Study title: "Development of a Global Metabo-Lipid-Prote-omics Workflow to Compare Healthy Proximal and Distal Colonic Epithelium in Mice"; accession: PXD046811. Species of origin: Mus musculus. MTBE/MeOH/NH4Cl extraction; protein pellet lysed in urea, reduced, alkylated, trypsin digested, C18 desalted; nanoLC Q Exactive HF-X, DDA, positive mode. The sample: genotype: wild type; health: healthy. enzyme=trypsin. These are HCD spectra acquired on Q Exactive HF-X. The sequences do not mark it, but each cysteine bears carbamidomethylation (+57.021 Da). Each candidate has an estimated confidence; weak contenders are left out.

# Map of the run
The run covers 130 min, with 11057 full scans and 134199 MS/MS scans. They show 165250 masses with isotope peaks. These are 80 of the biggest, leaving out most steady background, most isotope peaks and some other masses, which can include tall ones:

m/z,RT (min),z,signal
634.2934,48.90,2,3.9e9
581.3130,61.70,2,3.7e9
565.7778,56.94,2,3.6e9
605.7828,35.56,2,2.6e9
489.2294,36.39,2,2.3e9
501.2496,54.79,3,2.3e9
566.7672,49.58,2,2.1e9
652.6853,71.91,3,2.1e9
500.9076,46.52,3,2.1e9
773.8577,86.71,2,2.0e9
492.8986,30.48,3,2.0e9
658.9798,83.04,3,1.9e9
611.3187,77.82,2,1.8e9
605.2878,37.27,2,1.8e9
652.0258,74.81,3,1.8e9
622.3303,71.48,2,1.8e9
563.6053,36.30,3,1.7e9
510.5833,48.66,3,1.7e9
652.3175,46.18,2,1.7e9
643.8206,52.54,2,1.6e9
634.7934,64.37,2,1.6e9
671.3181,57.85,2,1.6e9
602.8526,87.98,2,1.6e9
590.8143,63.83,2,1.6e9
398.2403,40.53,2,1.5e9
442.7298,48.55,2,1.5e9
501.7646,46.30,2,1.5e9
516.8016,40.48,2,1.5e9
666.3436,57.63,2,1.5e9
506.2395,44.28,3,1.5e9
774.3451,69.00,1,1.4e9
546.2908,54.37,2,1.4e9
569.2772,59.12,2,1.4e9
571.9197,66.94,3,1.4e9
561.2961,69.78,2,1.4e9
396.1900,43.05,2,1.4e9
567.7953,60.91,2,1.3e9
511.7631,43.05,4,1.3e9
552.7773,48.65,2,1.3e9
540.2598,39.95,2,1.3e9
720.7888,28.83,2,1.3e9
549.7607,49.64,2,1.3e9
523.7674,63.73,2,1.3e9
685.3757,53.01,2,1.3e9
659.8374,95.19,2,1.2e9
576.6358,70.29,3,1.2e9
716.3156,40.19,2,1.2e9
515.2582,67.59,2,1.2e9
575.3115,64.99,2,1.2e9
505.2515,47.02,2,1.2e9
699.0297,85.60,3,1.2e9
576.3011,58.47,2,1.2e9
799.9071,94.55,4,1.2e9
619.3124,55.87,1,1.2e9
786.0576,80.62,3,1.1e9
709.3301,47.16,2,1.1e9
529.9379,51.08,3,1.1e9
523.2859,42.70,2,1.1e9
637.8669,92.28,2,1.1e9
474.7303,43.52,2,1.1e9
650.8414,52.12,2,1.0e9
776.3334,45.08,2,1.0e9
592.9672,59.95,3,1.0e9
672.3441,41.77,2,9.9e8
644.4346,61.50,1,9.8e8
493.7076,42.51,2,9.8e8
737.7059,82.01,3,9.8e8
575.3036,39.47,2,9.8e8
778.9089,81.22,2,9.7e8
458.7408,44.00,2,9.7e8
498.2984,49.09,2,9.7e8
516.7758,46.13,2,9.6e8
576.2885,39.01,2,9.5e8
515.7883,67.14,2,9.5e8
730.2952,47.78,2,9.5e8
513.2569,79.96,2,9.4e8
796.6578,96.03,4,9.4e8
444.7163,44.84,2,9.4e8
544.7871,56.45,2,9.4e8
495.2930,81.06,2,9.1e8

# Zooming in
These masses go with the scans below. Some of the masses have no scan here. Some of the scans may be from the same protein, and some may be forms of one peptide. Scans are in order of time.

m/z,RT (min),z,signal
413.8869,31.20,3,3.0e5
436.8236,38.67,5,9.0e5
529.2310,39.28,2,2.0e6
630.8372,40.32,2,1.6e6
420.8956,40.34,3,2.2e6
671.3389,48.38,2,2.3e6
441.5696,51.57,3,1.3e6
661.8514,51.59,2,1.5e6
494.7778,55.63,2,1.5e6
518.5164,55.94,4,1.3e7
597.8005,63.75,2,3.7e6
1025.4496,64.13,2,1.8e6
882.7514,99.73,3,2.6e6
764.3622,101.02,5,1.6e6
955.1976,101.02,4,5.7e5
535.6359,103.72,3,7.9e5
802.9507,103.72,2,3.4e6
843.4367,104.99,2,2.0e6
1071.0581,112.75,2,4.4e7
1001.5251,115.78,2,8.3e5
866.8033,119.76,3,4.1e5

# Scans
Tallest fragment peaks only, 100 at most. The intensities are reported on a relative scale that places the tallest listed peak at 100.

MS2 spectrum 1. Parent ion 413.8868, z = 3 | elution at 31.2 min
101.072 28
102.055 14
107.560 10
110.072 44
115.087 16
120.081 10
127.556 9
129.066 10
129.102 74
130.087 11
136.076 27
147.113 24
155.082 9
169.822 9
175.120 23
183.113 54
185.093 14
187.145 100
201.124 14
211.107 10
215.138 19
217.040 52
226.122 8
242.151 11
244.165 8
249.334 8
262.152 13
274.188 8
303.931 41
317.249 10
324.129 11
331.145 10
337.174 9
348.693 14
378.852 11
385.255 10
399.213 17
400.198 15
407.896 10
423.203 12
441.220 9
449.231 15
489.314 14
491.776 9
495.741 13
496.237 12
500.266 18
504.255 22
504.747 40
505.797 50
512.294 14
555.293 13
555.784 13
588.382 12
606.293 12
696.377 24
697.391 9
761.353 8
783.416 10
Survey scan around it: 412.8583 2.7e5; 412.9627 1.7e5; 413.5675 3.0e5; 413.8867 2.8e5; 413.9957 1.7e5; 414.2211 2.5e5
Assigned peaks: 187.145 a2 | 110.072 imm(H) | 504.747 y9-NH3^2+ | 101.072 imm(Q) | 696.377 y6 | 175.120 y1 | 504.255 y9-H2O^2+ | 215.138 b2 | 399.213 y3 | 449.231 y8^2+ | 348.693 y6^2+ | 512.294 y4 | 262.152 y2 | 783.416 y7
Peptide matches:
* TLQNSPSLHSR [0.99]
From: Peroxisomal membrane protein PEX16 (Pex16, Q91XC9)

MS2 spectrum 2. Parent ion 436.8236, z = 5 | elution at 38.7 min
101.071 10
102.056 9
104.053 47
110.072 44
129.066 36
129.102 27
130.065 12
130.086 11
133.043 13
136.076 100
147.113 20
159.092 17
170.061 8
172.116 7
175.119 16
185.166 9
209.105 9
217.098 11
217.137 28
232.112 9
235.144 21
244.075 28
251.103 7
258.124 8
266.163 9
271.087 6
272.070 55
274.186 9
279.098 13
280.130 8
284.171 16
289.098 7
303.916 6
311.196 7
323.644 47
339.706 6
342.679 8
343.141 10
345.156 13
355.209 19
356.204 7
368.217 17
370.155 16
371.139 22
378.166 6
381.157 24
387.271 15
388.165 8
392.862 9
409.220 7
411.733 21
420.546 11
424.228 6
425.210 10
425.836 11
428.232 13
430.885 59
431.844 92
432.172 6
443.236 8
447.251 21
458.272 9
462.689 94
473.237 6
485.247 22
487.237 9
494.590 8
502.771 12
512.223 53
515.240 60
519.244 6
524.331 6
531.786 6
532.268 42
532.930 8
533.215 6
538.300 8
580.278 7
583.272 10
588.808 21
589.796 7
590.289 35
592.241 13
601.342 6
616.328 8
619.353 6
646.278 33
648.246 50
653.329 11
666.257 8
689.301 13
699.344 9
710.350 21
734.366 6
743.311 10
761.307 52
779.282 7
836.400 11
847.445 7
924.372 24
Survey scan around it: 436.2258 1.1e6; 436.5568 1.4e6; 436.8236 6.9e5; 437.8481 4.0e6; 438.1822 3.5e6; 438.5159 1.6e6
Assigned peaks: 110.072 imm(H) | 485.247 b4 | 411.733 y8^2+ | 447.251 y9^2+ | 368.217 y7^2+ | 159.092 imm(W) | 175.119 y1 | 387.271 y3 | 502.771 y10-NH3^2+ | 836.400 b7 | 101.071 imm(Q) | 274.186 y2 | 487.237 b8^2+ | 102.056 imm(E) | 699.344 b6 | 494.590 y13^3+ | 532.930 y14^3+ | 311.196 y5^2+ | 356.204 b3 | 580.278 b9^2+ | 524.331 y4 | 339.706 y6^2+
Peptide matches:
* ARQEVDHHWQASGGPHIVR [0.90]
From: MAP kinase-activated protein kinase 3 (Mapkapk3, Q3UMW7)

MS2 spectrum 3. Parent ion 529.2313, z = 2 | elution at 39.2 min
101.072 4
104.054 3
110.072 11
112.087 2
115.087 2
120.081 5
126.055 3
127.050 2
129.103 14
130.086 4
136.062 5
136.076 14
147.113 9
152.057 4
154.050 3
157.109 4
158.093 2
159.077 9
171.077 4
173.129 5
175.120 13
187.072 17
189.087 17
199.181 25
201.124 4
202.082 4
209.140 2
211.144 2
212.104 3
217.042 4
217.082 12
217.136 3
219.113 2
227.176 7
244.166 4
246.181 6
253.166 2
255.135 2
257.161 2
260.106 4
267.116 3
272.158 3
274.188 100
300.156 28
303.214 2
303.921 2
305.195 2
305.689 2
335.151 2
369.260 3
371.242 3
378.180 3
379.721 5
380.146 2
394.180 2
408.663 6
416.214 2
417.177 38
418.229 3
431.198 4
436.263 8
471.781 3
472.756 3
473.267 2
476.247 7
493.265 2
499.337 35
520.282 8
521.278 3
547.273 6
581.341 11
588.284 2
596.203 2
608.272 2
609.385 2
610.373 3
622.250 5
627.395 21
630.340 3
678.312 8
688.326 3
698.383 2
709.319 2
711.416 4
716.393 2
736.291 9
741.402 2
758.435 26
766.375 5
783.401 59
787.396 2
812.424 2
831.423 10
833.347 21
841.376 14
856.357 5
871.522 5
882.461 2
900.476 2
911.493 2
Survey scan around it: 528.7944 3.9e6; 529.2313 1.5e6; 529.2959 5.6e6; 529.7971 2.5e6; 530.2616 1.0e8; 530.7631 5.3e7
Assigned peaks: 189.087 a2 | 136.076 imm(Y) | 841.376 y7 | 129.103 y1-H2O | 217.082 b2 | 147.113 y1 | 678.312 y6 | 246.181 y2 | 547.273 y5 | 130.086 y1-NH3 | 104.054 imm(M) | 418.229 y4 | 380.146 b3
Peptide matches:
* SEYMEGDVK [0.90]
From: Aminopeptidase N (Anpep, P97449)
Looks chimeric with: DALMQPVRK (2+), giving 187.072 b2 | 300.156 b3 | 303.214 y2 | 431.198 b4 | 499.337 y4 | 627.395 y5 | 758.435 y6 | 871.522 y7

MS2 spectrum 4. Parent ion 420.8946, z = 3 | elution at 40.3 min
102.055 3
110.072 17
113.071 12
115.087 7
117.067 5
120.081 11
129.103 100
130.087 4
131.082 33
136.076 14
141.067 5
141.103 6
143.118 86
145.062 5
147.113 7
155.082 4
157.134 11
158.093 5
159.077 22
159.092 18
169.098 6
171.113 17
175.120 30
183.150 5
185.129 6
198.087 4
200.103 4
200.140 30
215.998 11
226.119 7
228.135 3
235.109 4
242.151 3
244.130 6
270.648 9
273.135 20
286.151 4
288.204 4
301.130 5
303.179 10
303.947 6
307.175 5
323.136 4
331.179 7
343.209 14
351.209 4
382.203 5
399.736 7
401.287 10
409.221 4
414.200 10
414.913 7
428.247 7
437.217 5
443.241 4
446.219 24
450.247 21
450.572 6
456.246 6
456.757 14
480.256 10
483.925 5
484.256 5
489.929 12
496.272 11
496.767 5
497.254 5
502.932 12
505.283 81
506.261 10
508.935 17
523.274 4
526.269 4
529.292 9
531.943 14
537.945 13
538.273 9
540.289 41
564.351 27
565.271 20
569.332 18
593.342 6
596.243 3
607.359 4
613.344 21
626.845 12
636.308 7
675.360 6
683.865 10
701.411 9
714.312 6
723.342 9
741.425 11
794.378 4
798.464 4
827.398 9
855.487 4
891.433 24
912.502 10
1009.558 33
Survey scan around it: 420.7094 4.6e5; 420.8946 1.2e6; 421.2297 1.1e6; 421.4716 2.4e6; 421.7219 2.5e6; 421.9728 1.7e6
Assigned peaks: 143.118 a2 | 175.120 y1 | 446.219 y8^2+ | 891.433 y8 | 450.247 y3 | 565.271 y4 | 171.113 b2 | 120.081 imm(F) | 303.179 y2 | 723.342 y6 | 636.308 y5 | 437.217 y8-H2O^2+ | 158.093 y1-NH3 | 286.151 y2-NH3 | 794.378 y7 | 607.359 b7-H2O | 242.151 b3
Peptide matches:
* GIAKPASADFQR [0.99]
From: Immunoglobulin-binding protein 1 (Igbp1, Q61249)
Looks chimeric with: ASGTNDKPGGPHYILR (4+), giving 159.077 b2 | 288.204 y2 | 401.287 y3 | 564.351 y4 | 701.411 y5 | 798.464 y6 | 855.487 y7 | 912.502 y8 | 1009.558 y9

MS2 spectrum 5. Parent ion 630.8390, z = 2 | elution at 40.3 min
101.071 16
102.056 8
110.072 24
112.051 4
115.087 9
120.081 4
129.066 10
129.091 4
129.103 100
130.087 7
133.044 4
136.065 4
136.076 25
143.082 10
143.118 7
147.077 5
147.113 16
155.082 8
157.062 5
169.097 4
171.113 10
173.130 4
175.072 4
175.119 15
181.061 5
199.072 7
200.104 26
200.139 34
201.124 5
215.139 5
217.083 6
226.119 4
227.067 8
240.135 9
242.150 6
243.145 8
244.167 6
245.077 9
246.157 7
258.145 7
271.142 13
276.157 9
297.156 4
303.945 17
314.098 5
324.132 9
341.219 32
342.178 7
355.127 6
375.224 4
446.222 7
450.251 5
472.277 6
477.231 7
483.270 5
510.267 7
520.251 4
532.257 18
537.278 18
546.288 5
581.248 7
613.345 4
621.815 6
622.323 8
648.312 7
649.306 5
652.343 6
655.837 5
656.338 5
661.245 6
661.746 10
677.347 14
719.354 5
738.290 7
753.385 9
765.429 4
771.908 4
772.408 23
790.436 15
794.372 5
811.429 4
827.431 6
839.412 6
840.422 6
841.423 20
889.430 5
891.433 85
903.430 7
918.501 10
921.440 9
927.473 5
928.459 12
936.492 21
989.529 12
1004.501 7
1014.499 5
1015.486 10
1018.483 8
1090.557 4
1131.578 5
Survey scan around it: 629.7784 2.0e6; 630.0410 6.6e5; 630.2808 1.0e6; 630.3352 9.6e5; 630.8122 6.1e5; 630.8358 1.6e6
Assigned peaks: 129.103 y1-H2O | 200.104 b3 | 101.071 imm(Q) | 147.113 y1 | 790.436 y7 | 677.347 y6 | 271.142 b4 | 989.529 y9 | 918.501 y8 | 143.082 b2 | 276.157 y2 | 115.087 a2 | 243.145 a4 | 622.323 p-NH3^2+ isotope | 102.056 imm(E) | 342.178 b5 | 477.231 y4 | 258.145 y2-H2O | 130.087 y1-NH3 | 621.815 p-NH3^2+ | 765.429 b9-H2O
Peptide matches:
* AAGAAQLTVNSEK as its M+1 isotope [0.90]
Looks chimeric with: GIAKPASADFQR (2+), giving 171.113 b2 | 175.119 y1 | 242.150 b3 | 450.251 y3 | 811.429 b9 | 891.433 y8

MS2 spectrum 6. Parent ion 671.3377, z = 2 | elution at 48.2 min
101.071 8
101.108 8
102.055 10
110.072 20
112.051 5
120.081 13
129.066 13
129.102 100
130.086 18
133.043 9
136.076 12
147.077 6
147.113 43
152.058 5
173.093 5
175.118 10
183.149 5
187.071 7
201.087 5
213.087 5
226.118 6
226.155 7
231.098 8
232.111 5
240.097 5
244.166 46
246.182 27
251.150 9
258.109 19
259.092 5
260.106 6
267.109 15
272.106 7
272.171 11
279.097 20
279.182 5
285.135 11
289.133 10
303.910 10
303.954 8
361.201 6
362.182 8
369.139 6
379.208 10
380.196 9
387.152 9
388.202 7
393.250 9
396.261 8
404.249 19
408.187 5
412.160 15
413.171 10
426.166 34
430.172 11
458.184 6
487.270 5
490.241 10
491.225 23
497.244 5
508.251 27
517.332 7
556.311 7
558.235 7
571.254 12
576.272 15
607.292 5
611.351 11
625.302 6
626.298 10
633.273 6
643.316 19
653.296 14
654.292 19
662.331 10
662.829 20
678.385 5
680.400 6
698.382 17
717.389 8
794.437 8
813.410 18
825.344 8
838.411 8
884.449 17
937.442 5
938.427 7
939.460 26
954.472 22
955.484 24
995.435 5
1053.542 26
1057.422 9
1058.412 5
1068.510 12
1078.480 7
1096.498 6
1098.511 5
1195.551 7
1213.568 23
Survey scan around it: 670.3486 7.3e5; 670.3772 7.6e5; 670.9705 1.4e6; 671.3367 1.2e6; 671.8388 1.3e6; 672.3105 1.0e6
Assigned peaks: 129.102 y1-H2O | 147.113 y1 | 246.182 y2 | 1053.542 y9 | 955.484 y8 isotope | 1213.568 y10 | 954.472 y8 | 662.829 p-NH3^2+ | 404.249 y4 | 130.086 y1-NH3 | 136.076 imm(Y) | 413.171 b6^2+ | 662.331 p-H2O^2+ | 289.133 b2 | 133.043 imm(C(cam)) | 101.108 a1 | 825.344 b6 | 794.437 y7 | 1078.480 b9-H2O | 272.106 b2-NH3 | 938.427 b7 | 388.202 b3 | 517.332 y5 | 1195.551 b10 | 1096.498 b9 | 680.400 y6 | 937.442 y8-NH3 | 995.435 b8 | 607.292 y10^2+
Peptide matches:
* KCVCNYLGTVK [0.99]
From: Laminin subunit beta-1 (Lamb1, P02469)

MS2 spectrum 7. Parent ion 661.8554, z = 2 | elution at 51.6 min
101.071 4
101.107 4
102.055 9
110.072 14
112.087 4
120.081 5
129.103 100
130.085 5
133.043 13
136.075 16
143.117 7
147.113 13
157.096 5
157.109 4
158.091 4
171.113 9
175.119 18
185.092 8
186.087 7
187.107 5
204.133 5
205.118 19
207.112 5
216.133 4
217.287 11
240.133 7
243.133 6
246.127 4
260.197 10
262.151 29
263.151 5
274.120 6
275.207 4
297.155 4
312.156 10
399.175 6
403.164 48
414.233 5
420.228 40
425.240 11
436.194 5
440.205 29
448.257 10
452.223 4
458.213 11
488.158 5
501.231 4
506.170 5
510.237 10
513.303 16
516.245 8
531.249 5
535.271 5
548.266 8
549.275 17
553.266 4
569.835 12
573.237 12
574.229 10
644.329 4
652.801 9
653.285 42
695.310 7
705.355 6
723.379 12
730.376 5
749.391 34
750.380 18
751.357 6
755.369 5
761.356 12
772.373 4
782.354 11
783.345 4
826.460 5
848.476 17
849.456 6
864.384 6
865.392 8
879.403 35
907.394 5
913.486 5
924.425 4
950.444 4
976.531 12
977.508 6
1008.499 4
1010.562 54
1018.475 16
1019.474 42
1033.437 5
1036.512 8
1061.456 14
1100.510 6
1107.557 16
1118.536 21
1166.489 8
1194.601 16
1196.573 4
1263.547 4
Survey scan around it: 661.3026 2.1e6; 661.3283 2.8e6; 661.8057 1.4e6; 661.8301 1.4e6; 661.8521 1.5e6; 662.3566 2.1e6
Assigned peaks: 749.391 y6 | 175.119 y1 | 848.476 y7 | 549.275 y4 | 1194.601 y10 | 1107.557 y9 | 133.043 imm(C(cam)) | 976.531 y8 | 458.213 b4-NH3 | 436.194 y3 | 216.133 b2 | 157.109 y1-H2O | 101.071 imm(Q) | 158.091 y1-NH3 | 112.087 imm(R-NH3) | 101.107 a1
Peptide matches:
* KSMQVTVLTCR [0.90]
From: Proteasome assembly chaperone 1 (Psmg1, Q9JK23)

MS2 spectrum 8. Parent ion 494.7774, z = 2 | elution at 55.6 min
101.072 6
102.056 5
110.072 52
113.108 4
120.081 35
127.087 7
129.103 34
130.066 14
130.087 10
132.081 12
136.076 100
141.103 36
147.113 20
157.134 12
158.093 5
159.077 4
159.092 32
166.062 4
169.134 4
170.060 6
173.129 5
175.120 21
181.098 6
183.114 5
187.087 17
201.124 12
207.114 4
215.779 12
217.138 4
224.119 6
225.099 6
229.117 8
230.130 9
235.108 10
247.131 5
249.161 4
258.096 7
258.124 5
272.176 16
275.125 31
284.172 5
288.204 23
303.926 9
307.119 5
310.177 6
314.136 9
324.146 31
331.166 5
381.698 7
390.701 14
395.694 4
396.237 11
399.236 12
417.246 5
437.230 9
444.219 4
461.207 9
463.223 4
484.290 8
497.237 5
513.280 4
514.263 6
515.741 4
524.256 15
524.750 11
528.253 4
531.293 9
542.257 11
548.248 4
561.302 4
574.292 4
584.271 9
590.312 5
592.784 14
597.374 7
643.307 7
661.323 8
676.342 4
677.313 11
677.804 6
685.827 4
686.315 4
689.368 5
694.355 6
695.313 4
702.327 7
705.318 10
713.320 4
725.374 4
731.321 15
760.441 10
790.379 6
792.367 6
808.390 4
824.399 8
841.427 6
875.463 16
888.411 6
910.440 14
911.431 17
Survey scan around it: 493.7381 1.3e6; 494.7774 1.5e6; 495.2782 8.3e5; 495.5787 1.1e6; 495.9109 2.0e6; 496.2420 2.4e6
Assigned peaks: 136.076 imm(Y) | 110.072 imm(H) | 129.103 y1-H2O | 147.113 y1 | 875.463 y7 | 201.124 a2 | 130.087 y1-NH3 | 760.441 y6 | 229.117 b2 | 484.290 y4 | 597.374 y5 | 284.172 y2 | 574.292 b5-H2O
Peptide matches:
* LDYISLHK [0.99]
From: Alpha-L-iduronidase (Idua, P48441)

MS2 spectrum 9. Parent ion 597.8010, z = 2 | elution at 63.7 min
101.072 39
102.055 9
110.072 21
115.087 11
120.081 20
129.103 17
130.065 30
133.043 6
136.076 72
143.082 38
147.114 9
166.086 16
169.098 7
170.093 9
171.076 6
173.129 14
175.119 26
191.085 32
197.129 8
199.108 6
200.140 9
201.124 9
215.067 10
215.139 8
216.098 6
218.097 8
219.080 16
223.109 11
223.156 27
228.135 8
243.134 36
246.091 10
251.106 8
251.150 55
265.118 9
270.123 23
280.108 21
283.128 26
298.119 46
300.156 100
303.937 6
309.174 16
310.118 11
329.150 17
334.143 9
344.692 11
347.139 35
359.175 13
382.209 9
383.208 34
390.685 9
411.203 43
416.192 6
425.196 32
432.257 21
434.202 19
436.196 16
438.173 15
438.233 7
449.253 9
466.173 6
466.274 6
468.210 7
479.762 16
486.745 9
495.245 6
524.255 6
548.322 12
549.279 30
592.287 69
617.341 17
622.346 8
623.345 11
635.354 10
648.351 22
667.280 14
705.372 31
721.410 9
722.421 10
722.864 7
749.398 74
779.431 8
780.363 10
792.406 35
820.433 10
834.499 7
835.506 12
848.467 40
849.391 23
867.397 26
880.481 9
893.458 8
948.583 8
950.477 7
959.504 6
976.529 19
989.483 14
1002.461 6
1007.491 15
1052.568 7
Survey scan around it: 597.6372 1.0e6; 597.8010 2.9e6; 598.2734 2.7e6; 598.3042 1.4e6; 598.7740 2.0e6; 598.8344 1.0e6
Against scan 7, this peptide measures about 128.11 Da lighter. The peaks in common include that scan's y1, y3, y4, y6, y7 and y8.
Assigned peaks: 749.398 y6 | 848.467 y7 | 101.072 imm(Q) | 347.139 b3 | 191.085 a2 | 549.279 y4 | 175.119 y1 | 648.351 y5 | 976.529 y8 | 479.762 y8-H2O^2+ | 219.080 b2 | 436.196 y3 | 133.043 imm(C(cam)) | 959.504 y8-NH3
Peptide matches:
* SMQVTVLTCR [0.99]
From: Proteasome assembly chaperone 1 (Psmg1, Q9JK23)

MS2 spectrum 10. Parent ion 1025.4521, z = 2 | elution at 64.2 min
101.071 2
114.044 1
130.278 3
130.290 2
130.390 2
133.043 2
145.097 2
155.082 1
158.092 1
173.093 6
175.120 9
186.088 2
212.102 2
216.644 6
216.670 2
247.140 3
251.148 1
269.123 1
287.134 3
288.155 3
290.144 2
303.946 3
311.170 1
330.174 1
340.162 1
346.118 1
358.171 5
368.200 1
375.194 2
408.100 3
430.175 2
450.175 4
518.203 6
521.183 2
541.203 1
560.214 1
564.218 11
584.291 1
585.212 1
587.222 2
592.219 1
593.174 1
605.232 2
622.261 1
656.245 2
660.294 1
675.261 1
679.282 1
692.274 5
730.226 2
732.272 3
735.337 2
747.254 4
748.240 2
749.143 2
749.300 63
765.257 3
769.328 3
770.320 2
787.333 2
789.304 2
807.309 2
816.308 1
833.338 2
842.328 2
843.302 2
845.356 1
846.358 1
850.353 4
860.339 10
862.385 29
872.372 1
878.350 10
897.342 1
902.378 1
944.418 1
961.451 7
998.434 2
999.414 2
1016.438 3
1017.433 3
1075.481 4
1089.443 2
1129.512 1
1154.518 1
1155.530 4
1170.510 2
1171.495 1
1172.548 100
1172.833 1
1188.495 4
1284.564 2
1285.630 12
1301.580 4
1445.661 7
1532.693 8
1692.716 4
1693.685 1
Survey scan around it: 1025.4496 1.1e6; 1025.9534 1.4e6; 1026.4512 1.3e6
Assigned peaks: 1172.548 y10 | 749.300 y6 | 862.385 y7 | 1285.630 y11 | 564.218 y4 | 878.350 b8 | 860.339 b8-H2O | 175.120 y1 | 1532.693 y13 | 1445.661 y12 | 961.451 y8 | 173.093 b2 | 518.203 b5 | 358.171 b4 | 692.274 y5 | 1188.495 b11 | 1155.530 y10-NH3 | 747.254 b7-H2O | 1075.481 y9 | 450.175 y3 | 850.353 a8 | 1301.580 b12 | 1692.716 y14 | 765.257 b7 | 287.134 internal-TGQ | 408.100 internal-CSC | 1016.438 p-H2O^2+ | 732.272 y6-NH3 | 521.183 internal-CSCL | 212.102 b3-H2O | 133.043 imm(C(cam)) | 290.144 y2 | 1284.564 b12-NH3 | 587.222 b6-H2O | 145.097 a2 | 748.240 b7-NH3 | 1089.443 b10 | 605.232 b6 | 101.071 imm(Q) | 1170.510 b11-H2O | 186.088 internal-GQ | 1154.518 y10-H2O | 346.118 internal-GQC | 845.356 y7-NH3 | 340.162 b4-H2O | 944.418 y8-NH3 | 330.174 a4 | 902.378 y15-NH3^2+ | 1171.495 b11-NH3 | 675.261 y5-NH3 | 155.082 b2-H2O | 311.170 internal-PNV | 158.092 y1-NH3 | 269.123 internal-TGQ-H2O
Peptide matches:
* ATGQCSCLPNVIGQNCDR [0.99]
From: Laminin subunit beta-1 (Lamb1, P02469)

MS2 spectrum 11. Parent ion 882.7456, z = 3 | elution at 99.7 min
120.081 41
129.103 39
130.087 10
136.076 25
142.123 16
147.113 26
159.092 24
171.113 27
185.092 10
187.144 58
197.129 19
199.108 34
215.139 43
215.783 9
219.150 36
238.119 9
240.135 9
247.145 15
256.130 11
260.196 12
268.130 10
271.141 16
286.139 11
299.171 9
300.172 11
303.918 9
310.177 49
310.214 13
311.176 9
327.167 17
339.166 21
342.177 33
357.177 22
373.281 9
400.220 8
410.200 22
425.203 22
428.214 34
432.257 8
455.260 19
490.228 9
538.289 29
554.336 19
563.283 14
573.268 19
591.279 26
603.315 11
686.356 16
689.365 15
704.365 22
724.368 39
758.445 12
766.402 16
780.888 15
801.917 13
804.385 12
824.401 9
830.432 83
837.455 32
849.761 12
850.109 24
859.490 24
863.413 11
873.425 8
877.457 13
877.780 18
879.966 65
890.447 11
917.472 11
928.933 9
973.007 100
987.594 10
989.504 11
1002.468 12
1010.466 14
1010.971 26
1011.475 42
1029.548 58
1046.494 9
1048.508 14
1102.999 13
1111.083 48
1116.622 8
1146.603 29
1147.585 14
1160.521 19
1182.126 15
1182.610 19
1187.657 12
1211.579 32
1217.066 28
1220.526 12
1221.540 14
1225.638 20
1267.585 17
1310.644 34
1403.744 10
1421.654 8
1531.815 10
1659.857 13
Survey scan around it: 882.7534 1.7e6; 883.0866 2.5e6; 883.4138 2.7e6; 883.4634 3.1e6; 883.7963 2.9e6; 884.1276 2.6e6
Assigned peaks: 1011.475 y17^2+ | 120.081 imm(F) | 129.103 y1-H2O | 219.150 a2 | 147.113 y1 | 136.076 imm(Y) | 159.092 imm(W) | 271.141 y4^2+ | 247.145 b2 | 1221.540 y9 | 1002.468 y17-H2O^2+ | 130.087 y1-NH3 | 1421.654 y11
Peptide matches:
* VFGTGYPSLATMTVSDWYEQHQ[Deamidated]K [0.20]
* VFGTGYPSLATMTVSDWYEQ[Deamidated]HQK [0.10]
Same sequence; the site is what is uncertain.
From: Immunoglobulin-binding protein 1 (Igbp1, Q61249), if the peptide is right

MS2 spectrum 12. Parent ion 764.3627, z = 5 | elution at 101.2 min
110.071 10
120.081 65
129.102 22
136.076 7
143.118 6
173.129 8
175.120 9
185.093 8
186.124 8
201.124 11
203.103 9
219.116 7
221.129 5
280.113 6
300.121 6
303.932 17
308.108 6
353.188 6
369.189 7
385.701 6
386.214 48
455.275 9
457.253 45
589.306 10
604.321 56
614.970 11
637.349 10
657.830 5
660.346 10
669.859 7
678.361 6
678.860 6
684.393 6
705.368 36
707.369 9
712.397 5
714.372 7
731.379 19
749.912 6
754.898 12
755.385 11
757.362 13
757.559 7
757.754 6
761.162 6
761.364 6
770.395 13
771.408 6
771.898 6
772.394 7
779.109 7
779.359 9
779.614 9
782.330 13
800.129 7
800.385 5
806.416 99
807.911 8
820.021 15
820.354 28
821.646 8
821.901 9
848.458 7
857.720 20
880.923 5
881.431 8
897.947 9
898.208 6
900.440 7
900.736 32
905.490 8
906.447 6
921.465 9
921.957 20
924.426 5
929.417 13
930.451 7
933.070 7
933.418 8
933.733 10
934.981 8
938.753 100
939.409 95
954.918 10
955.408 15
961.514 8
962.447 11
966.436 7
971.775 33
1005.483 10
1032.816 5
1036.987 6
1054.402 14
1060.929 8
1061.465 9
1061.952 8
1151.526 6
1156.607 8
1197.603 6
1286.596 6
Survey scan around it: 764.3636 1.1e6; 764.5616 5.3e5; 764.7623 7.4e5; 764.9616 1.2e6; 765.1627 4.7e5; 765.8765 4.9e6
Assigned peaks: 938.753 b23^3+ | 806.416 y7 | 120.081 imm(F) | 604.321 y5 | 386.214 y3 | 457.253 y4 | 705.368 y6 | 971.775 b24^3+ | 900.736 b22^3+ | 820.354 b20^3+ isotope | 857.720 b21^3+ | 820.021 b20^3+ | 1054.402 b8 | 782.330 b19^3+ | 201.124 internal-VT | 954.918 b15^2+ | 110.071 imm(H) | 203.103 internal-TT | 175.120 y1 | 1060.929 b17^2+ | 185.093 internal-TT-H2O | 173.129 internal-VT-CO | 905.490 y8 | 136.076 imm(Y) | 369.189 y3-NH3 | 280.113 a2 | 300.121 internal-PDS | 353.188 y6^2+ | 308.108 b2
Peptide matches:
* CFICDSRDPYHETLNPDSHLIENVVTTFAPNR [0.99]
From: Laminin subunit beta-1 (Lamb1, P02469)

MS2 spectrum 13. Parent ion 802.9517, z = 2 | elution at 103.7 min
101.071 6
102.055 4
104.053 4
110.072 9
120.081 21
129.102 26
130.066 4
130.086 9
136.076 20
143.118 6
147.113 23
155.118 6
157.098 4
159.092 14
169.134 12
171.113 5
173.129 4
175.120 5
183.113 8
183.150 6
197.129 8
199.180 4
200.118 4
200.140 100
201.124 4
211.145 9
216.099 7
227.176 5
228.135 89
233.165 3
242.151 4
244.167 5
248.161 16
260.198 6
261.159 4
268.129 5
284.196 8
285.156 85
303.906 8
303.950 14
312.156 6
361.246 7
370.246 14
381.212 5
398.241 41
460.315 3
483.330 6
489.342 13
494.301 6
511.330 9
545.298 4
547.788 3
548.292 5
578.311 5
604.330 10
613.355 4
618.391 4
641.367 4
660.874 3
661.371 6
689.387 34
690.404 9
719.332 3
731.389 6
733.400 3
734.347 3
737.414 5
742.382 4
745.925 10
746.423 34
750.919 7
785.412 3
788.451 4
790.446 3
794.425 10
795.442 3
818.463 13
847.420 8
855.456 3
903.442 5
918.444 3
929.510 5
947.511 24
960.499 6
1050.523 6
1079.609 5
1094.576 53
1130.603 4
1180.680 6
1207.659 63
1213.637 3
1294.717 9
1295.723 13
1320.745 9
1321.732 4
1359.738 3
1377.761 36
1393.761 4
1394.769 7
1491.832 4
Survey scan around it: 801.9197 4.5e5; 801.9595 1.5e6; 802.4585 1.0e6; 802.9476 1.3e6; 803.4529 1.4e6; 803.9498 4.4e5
Assigned peaks: 200.140 a2 | 228.135 b2 | 285.156 b3 | 1207.659 y10 | 1094.576 y9 | 398.241 b4 | 1377.761 y12 | 689.387 y12^2+ | 129.102 y1-H2O | 947.511 y8 | 147.113 y1 | 120.081 imm(F) | 248.161 y2 | 370.246 a4 | 489.342 y4 | 818.463 y7 | 604.330 y10^2+ | 745.925 y13^2+ | 511.330 b5 | 130.086 y1-NH3 | 1320.745 y11 | 284.196 internal-IGI | 361.246 y3 | 483.330 a5 | 494.301 b5-NH3 | 143.118 internal-IG-CO | 381.212 b4-NH3 | 268.129 b3-NH3 | 737.414 y13-NH3^2+ | 171.113 internal-IG | 227.176 internal-IL | 199.180 internal-IL-CO | 102.055 imm(E) | 618.391 y5 | 261.159 internal-LF | 641.367 b6-NH3 | 660.874 y11^2+ | 233.165 internal-LF-CO | 547.788 y9^2+
Peptide matches:
* NIGILFEEAEKLTK [0.99]
From: Laminin subunit beta-1 (Lamb1, P02469)

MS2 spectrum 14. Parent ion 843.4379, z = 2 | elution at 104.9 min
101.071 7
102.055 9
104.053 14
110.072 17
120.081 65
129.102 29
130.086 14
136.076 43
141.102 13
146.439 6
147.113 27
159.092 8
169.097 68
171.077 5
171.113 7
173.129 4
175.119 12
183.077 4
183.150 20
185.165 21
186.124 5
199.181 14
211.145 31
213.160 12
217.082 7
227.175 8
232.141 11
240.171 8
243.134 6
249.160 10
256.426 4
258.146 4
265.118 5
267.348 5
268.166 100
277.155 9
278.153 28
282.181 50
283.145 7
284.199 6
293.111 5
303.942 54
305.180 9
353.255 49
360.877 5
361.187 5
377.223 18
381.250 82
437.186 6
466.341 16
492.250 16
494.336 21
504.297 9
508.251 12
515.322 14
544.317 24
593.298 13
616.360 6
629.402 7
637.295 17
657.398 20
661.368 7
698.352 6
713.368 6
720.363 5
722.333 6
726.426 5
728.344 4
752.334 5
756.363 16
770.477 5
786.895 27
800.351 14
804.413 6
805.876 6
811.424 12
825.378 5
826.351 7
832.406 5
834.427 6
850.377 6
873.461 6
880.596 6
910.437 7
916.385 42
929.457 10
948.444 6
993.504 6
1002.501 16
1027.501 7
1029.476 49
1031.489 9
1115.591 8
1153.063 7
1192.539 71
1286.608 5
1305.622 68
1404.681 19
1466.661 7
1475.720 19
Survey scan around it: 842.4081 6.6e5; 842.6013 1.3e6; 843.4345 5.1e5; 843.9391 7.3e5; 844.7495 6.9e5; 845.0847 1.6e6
Assigned peaks: 268.166 internal-PAV | 381.250 b4 | 1192.539 y9 | 169.097 internal-PA | 1305.622 y10 | 282.181 b3 | 353.255 a4 | 1029.476 y8 | 136.076 imm(Y) | 916.385 y7 | 211.145 b2 | 129.102 y1-H2O | 278.153 y2 | 786.895 y13^2+ | 147.113 y1 | 544.317 internal-PAVLY | 185.165 internal-VL-CO | 494.336 b5 | 183.150 a2 | 657.398 b6 | 1404.681 y11 | 1475.720 y12 | 377.223 y3 | 466.341 a5 | 492.250 y4 | 756.363 y6 | 130.086 y1-NH3 | 104.053 imm(M) | 141.102 internal-PA-CO | 593.298 y5 | 213.160 internal-VL | 249.160 internal-LY-CO | 277.155 internal-LY | 629.402 a6 | 171.113 internal-AV | 217.082 internal-TD | 437.186 internal-YLC | 284.199 internal-AVL | 834.427 p-H2O^2+ | 265.118 internal-YT | 770.477 b7
Peptide matches:
* IPAVLYLCYTDVMK [0.99]
From: Proteasome assembly chaperone 1 (Psmg1, Q9JK23)

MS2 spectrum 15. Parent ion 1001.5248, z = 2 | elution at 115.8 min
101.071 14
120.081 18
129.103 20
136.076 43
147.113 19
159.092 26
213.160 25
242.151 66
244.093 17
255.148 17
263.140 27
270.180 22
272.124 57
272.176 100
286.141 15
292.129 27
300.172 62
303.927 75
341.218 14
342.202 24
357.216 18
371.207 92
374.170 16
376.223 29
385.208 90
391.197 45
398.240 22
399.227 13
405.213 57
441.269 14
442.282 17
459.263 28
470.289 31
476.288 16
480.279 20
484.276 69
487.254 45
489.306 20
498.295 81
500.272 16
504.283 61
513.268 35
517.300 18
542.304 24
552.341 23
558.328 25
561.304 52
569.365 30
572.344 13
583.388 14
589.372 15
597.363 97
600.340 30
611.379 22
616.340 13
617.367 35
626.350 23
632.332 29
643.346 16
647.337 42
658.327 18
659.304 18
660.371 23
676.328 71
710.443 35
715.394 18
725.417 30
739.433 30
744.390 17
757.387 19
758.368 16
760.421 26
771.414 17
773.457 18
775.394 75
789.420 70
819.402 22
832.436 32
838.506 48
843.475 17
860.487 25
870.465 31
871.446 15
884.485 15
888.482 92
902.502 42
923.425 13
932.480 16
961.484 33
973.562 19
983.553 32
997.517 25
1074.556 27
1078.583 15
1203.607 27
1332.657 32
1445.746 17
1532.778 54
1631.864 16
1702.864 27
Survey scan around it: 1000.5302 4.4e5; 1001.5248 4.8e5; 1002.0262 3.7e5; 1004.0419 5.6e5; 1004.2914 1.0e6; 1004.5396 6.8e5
Assigned peaks: 272.176 a2 | 371.207 b3 | 300.172 b2 | 1532.778 y13 | 961.484 y8 | 832.436 y7 | 1332.657 y11 | 632.332 y5 | 1074.556 y9 | 1702.864 y15 | 1203.607 y10 | 159.092 imm(W) | 129.103 y1-H2O | 147.113 y1 | 658.327 y11-NH3^2+ | 517.300 y4 | 1445.746 y12 | 758.368 y13-NH3^2+ | 1631.864 y14 | 500.272 y4-NH3 | 101.071 imm(Q)
Peptide matches:
* WIAVSLEELESIDQEIK [0.99]
From: Immunoglobulin-binding protein 1 (Igbp1, Q61249)

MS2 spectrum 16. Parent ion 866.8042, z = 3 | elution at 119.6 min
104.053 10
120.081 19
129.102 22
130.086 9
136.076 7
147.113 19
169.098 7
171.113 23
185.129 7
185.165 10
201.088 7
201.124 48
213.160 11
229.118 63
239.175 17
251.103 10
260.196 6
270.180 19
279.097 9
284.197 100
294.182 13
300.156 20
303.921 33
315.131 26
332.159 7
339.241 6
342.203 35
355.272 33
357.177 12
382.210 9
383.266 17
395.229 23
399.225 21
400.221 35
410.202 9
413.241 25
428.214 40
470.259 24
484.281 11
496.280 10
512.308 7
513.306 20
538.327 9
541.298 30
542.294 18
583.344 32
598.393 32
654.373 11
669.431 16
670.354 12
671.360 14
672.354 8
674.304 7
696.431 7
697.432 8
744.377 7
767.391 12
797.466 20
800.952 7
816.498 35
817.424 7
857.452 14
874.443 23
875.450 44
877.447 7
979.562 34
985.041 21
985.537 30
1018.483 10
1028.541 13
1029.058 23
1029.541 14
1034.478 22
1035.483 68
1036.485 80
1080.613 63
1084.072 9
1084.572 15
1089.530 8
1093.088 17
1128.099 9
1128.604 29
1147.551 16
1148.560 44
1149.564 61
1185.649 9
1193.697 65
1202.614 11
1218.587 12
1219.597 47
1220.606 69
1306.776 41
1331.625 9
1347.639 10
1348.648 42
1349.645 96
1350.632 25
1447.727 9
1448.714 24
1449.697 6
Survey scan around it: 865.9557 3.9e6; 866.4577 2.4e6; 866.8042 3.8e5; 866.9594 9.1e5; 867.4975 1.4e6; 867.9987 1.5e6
Assigned peaks: 229.118 b2 | 201.124 a2 | 342.203 b3 | 985.537 y18^2+ isotope | 541.298 b5 | 1128.604 y21^2+ isotope | 413.241 b4 | 395.229 b4-H2O | 129.102 y1-H2O | 985.041 y18^2+ | 513.306 a5 | 147.113 y1 | 120.081 imm(F) | 1084.572 y20-NH3^2+ isotope | 1084.072 y20-NH3^2+ | 1128.099 y21^2+ | 130.086 y1-NH3 | 800.952 y14^2+
Peptide matches:
* DILAQSPAAEPLKNIGILFEEAEK as its M+2 isotope [0.85]
From: Laminin subunit beta-1 (Lamb1, P02469)

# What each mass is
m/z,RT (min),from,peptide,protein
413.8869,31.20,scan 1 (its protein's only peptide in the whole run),TLQNSPSLHSR,Pex16 (rests on one peptide)
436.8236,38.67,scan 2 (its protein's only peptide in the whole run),ARQEVDHHWQASGGPHIVR,Mapkapk3 (rests on one peptide)
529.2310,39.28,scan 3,SEYMEGDVK,Anpep
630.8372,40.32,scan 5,AAGAAQLTVNSEK as its M+1 isotope,-
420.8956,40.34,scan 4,GIAKPASADFQR,Igbp1
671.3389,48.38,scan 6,KCVCNYLGTVK,Lamb1
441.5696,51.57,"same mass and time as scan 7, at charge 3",KSMQVTVLTCR,Psmg1
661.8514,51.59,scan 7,KSMQVTVLTCR,Psmg1
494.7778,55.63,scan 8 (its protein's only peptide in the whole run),LDYISLHK,Idua (rests on one peptide)
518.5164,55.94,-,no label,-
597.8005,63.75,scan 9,SMQVTVLTCR,Psmg1
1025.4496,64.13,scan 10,ATGQCSCLPNVIGQNCDR,Lamb1
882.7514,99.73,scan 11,VFGTGYPSLATMTVSDWYEQHQ[Deamidated]K (only a guess),"Igbp1, if the peptide is right"
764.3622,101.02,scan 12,CFICDSRDPYHETLNPDSHLIENVVTTFAPNR,Lamb1
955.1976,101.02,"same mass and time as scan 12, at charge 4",CFICDSRDPYHETLNPDSHLIENVVTTFAPNR,Lamb1
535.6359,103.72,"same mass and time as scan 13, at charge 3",NIGILFEEAEKLTK,Lamb1
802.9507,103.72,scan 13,NIGILFEEAEKLTK,Lamb1
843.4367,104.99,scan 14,IPAVLYLCYTDVMK,Psmg1
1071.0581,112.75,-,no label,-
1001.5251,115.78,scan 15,WIAVSLEELESIDQEIK,Igbp1
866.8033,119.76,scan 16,DILAQSPAAEPLKNIGILFEEAEK as its M+2 isotope,Lamb1

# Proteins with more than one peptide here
- Scans 4 and 15: 2 peptides of Immunoglobulin-binding protein 1 (Igbp1, Q61249). These scans cover residues 201-217 and 285-296 of its 340 residues. Scan 11 may belong here too.
- Scans 6, 10, 12, 13 and 16: 5 peptides of Laminin subunit beta-1 (Lamb1, P02469). These scans cover residues 76-107, 1027-1037, 1050-1067 and 1232-1258 of its 1786 residues.
- Scans 7, 9 and 14: 3 peptides of Proteasome assembly chaperone 1 (Psmg1, Q9JK23). These scans cover residues 161-171 and 229-242 of its 289 residues.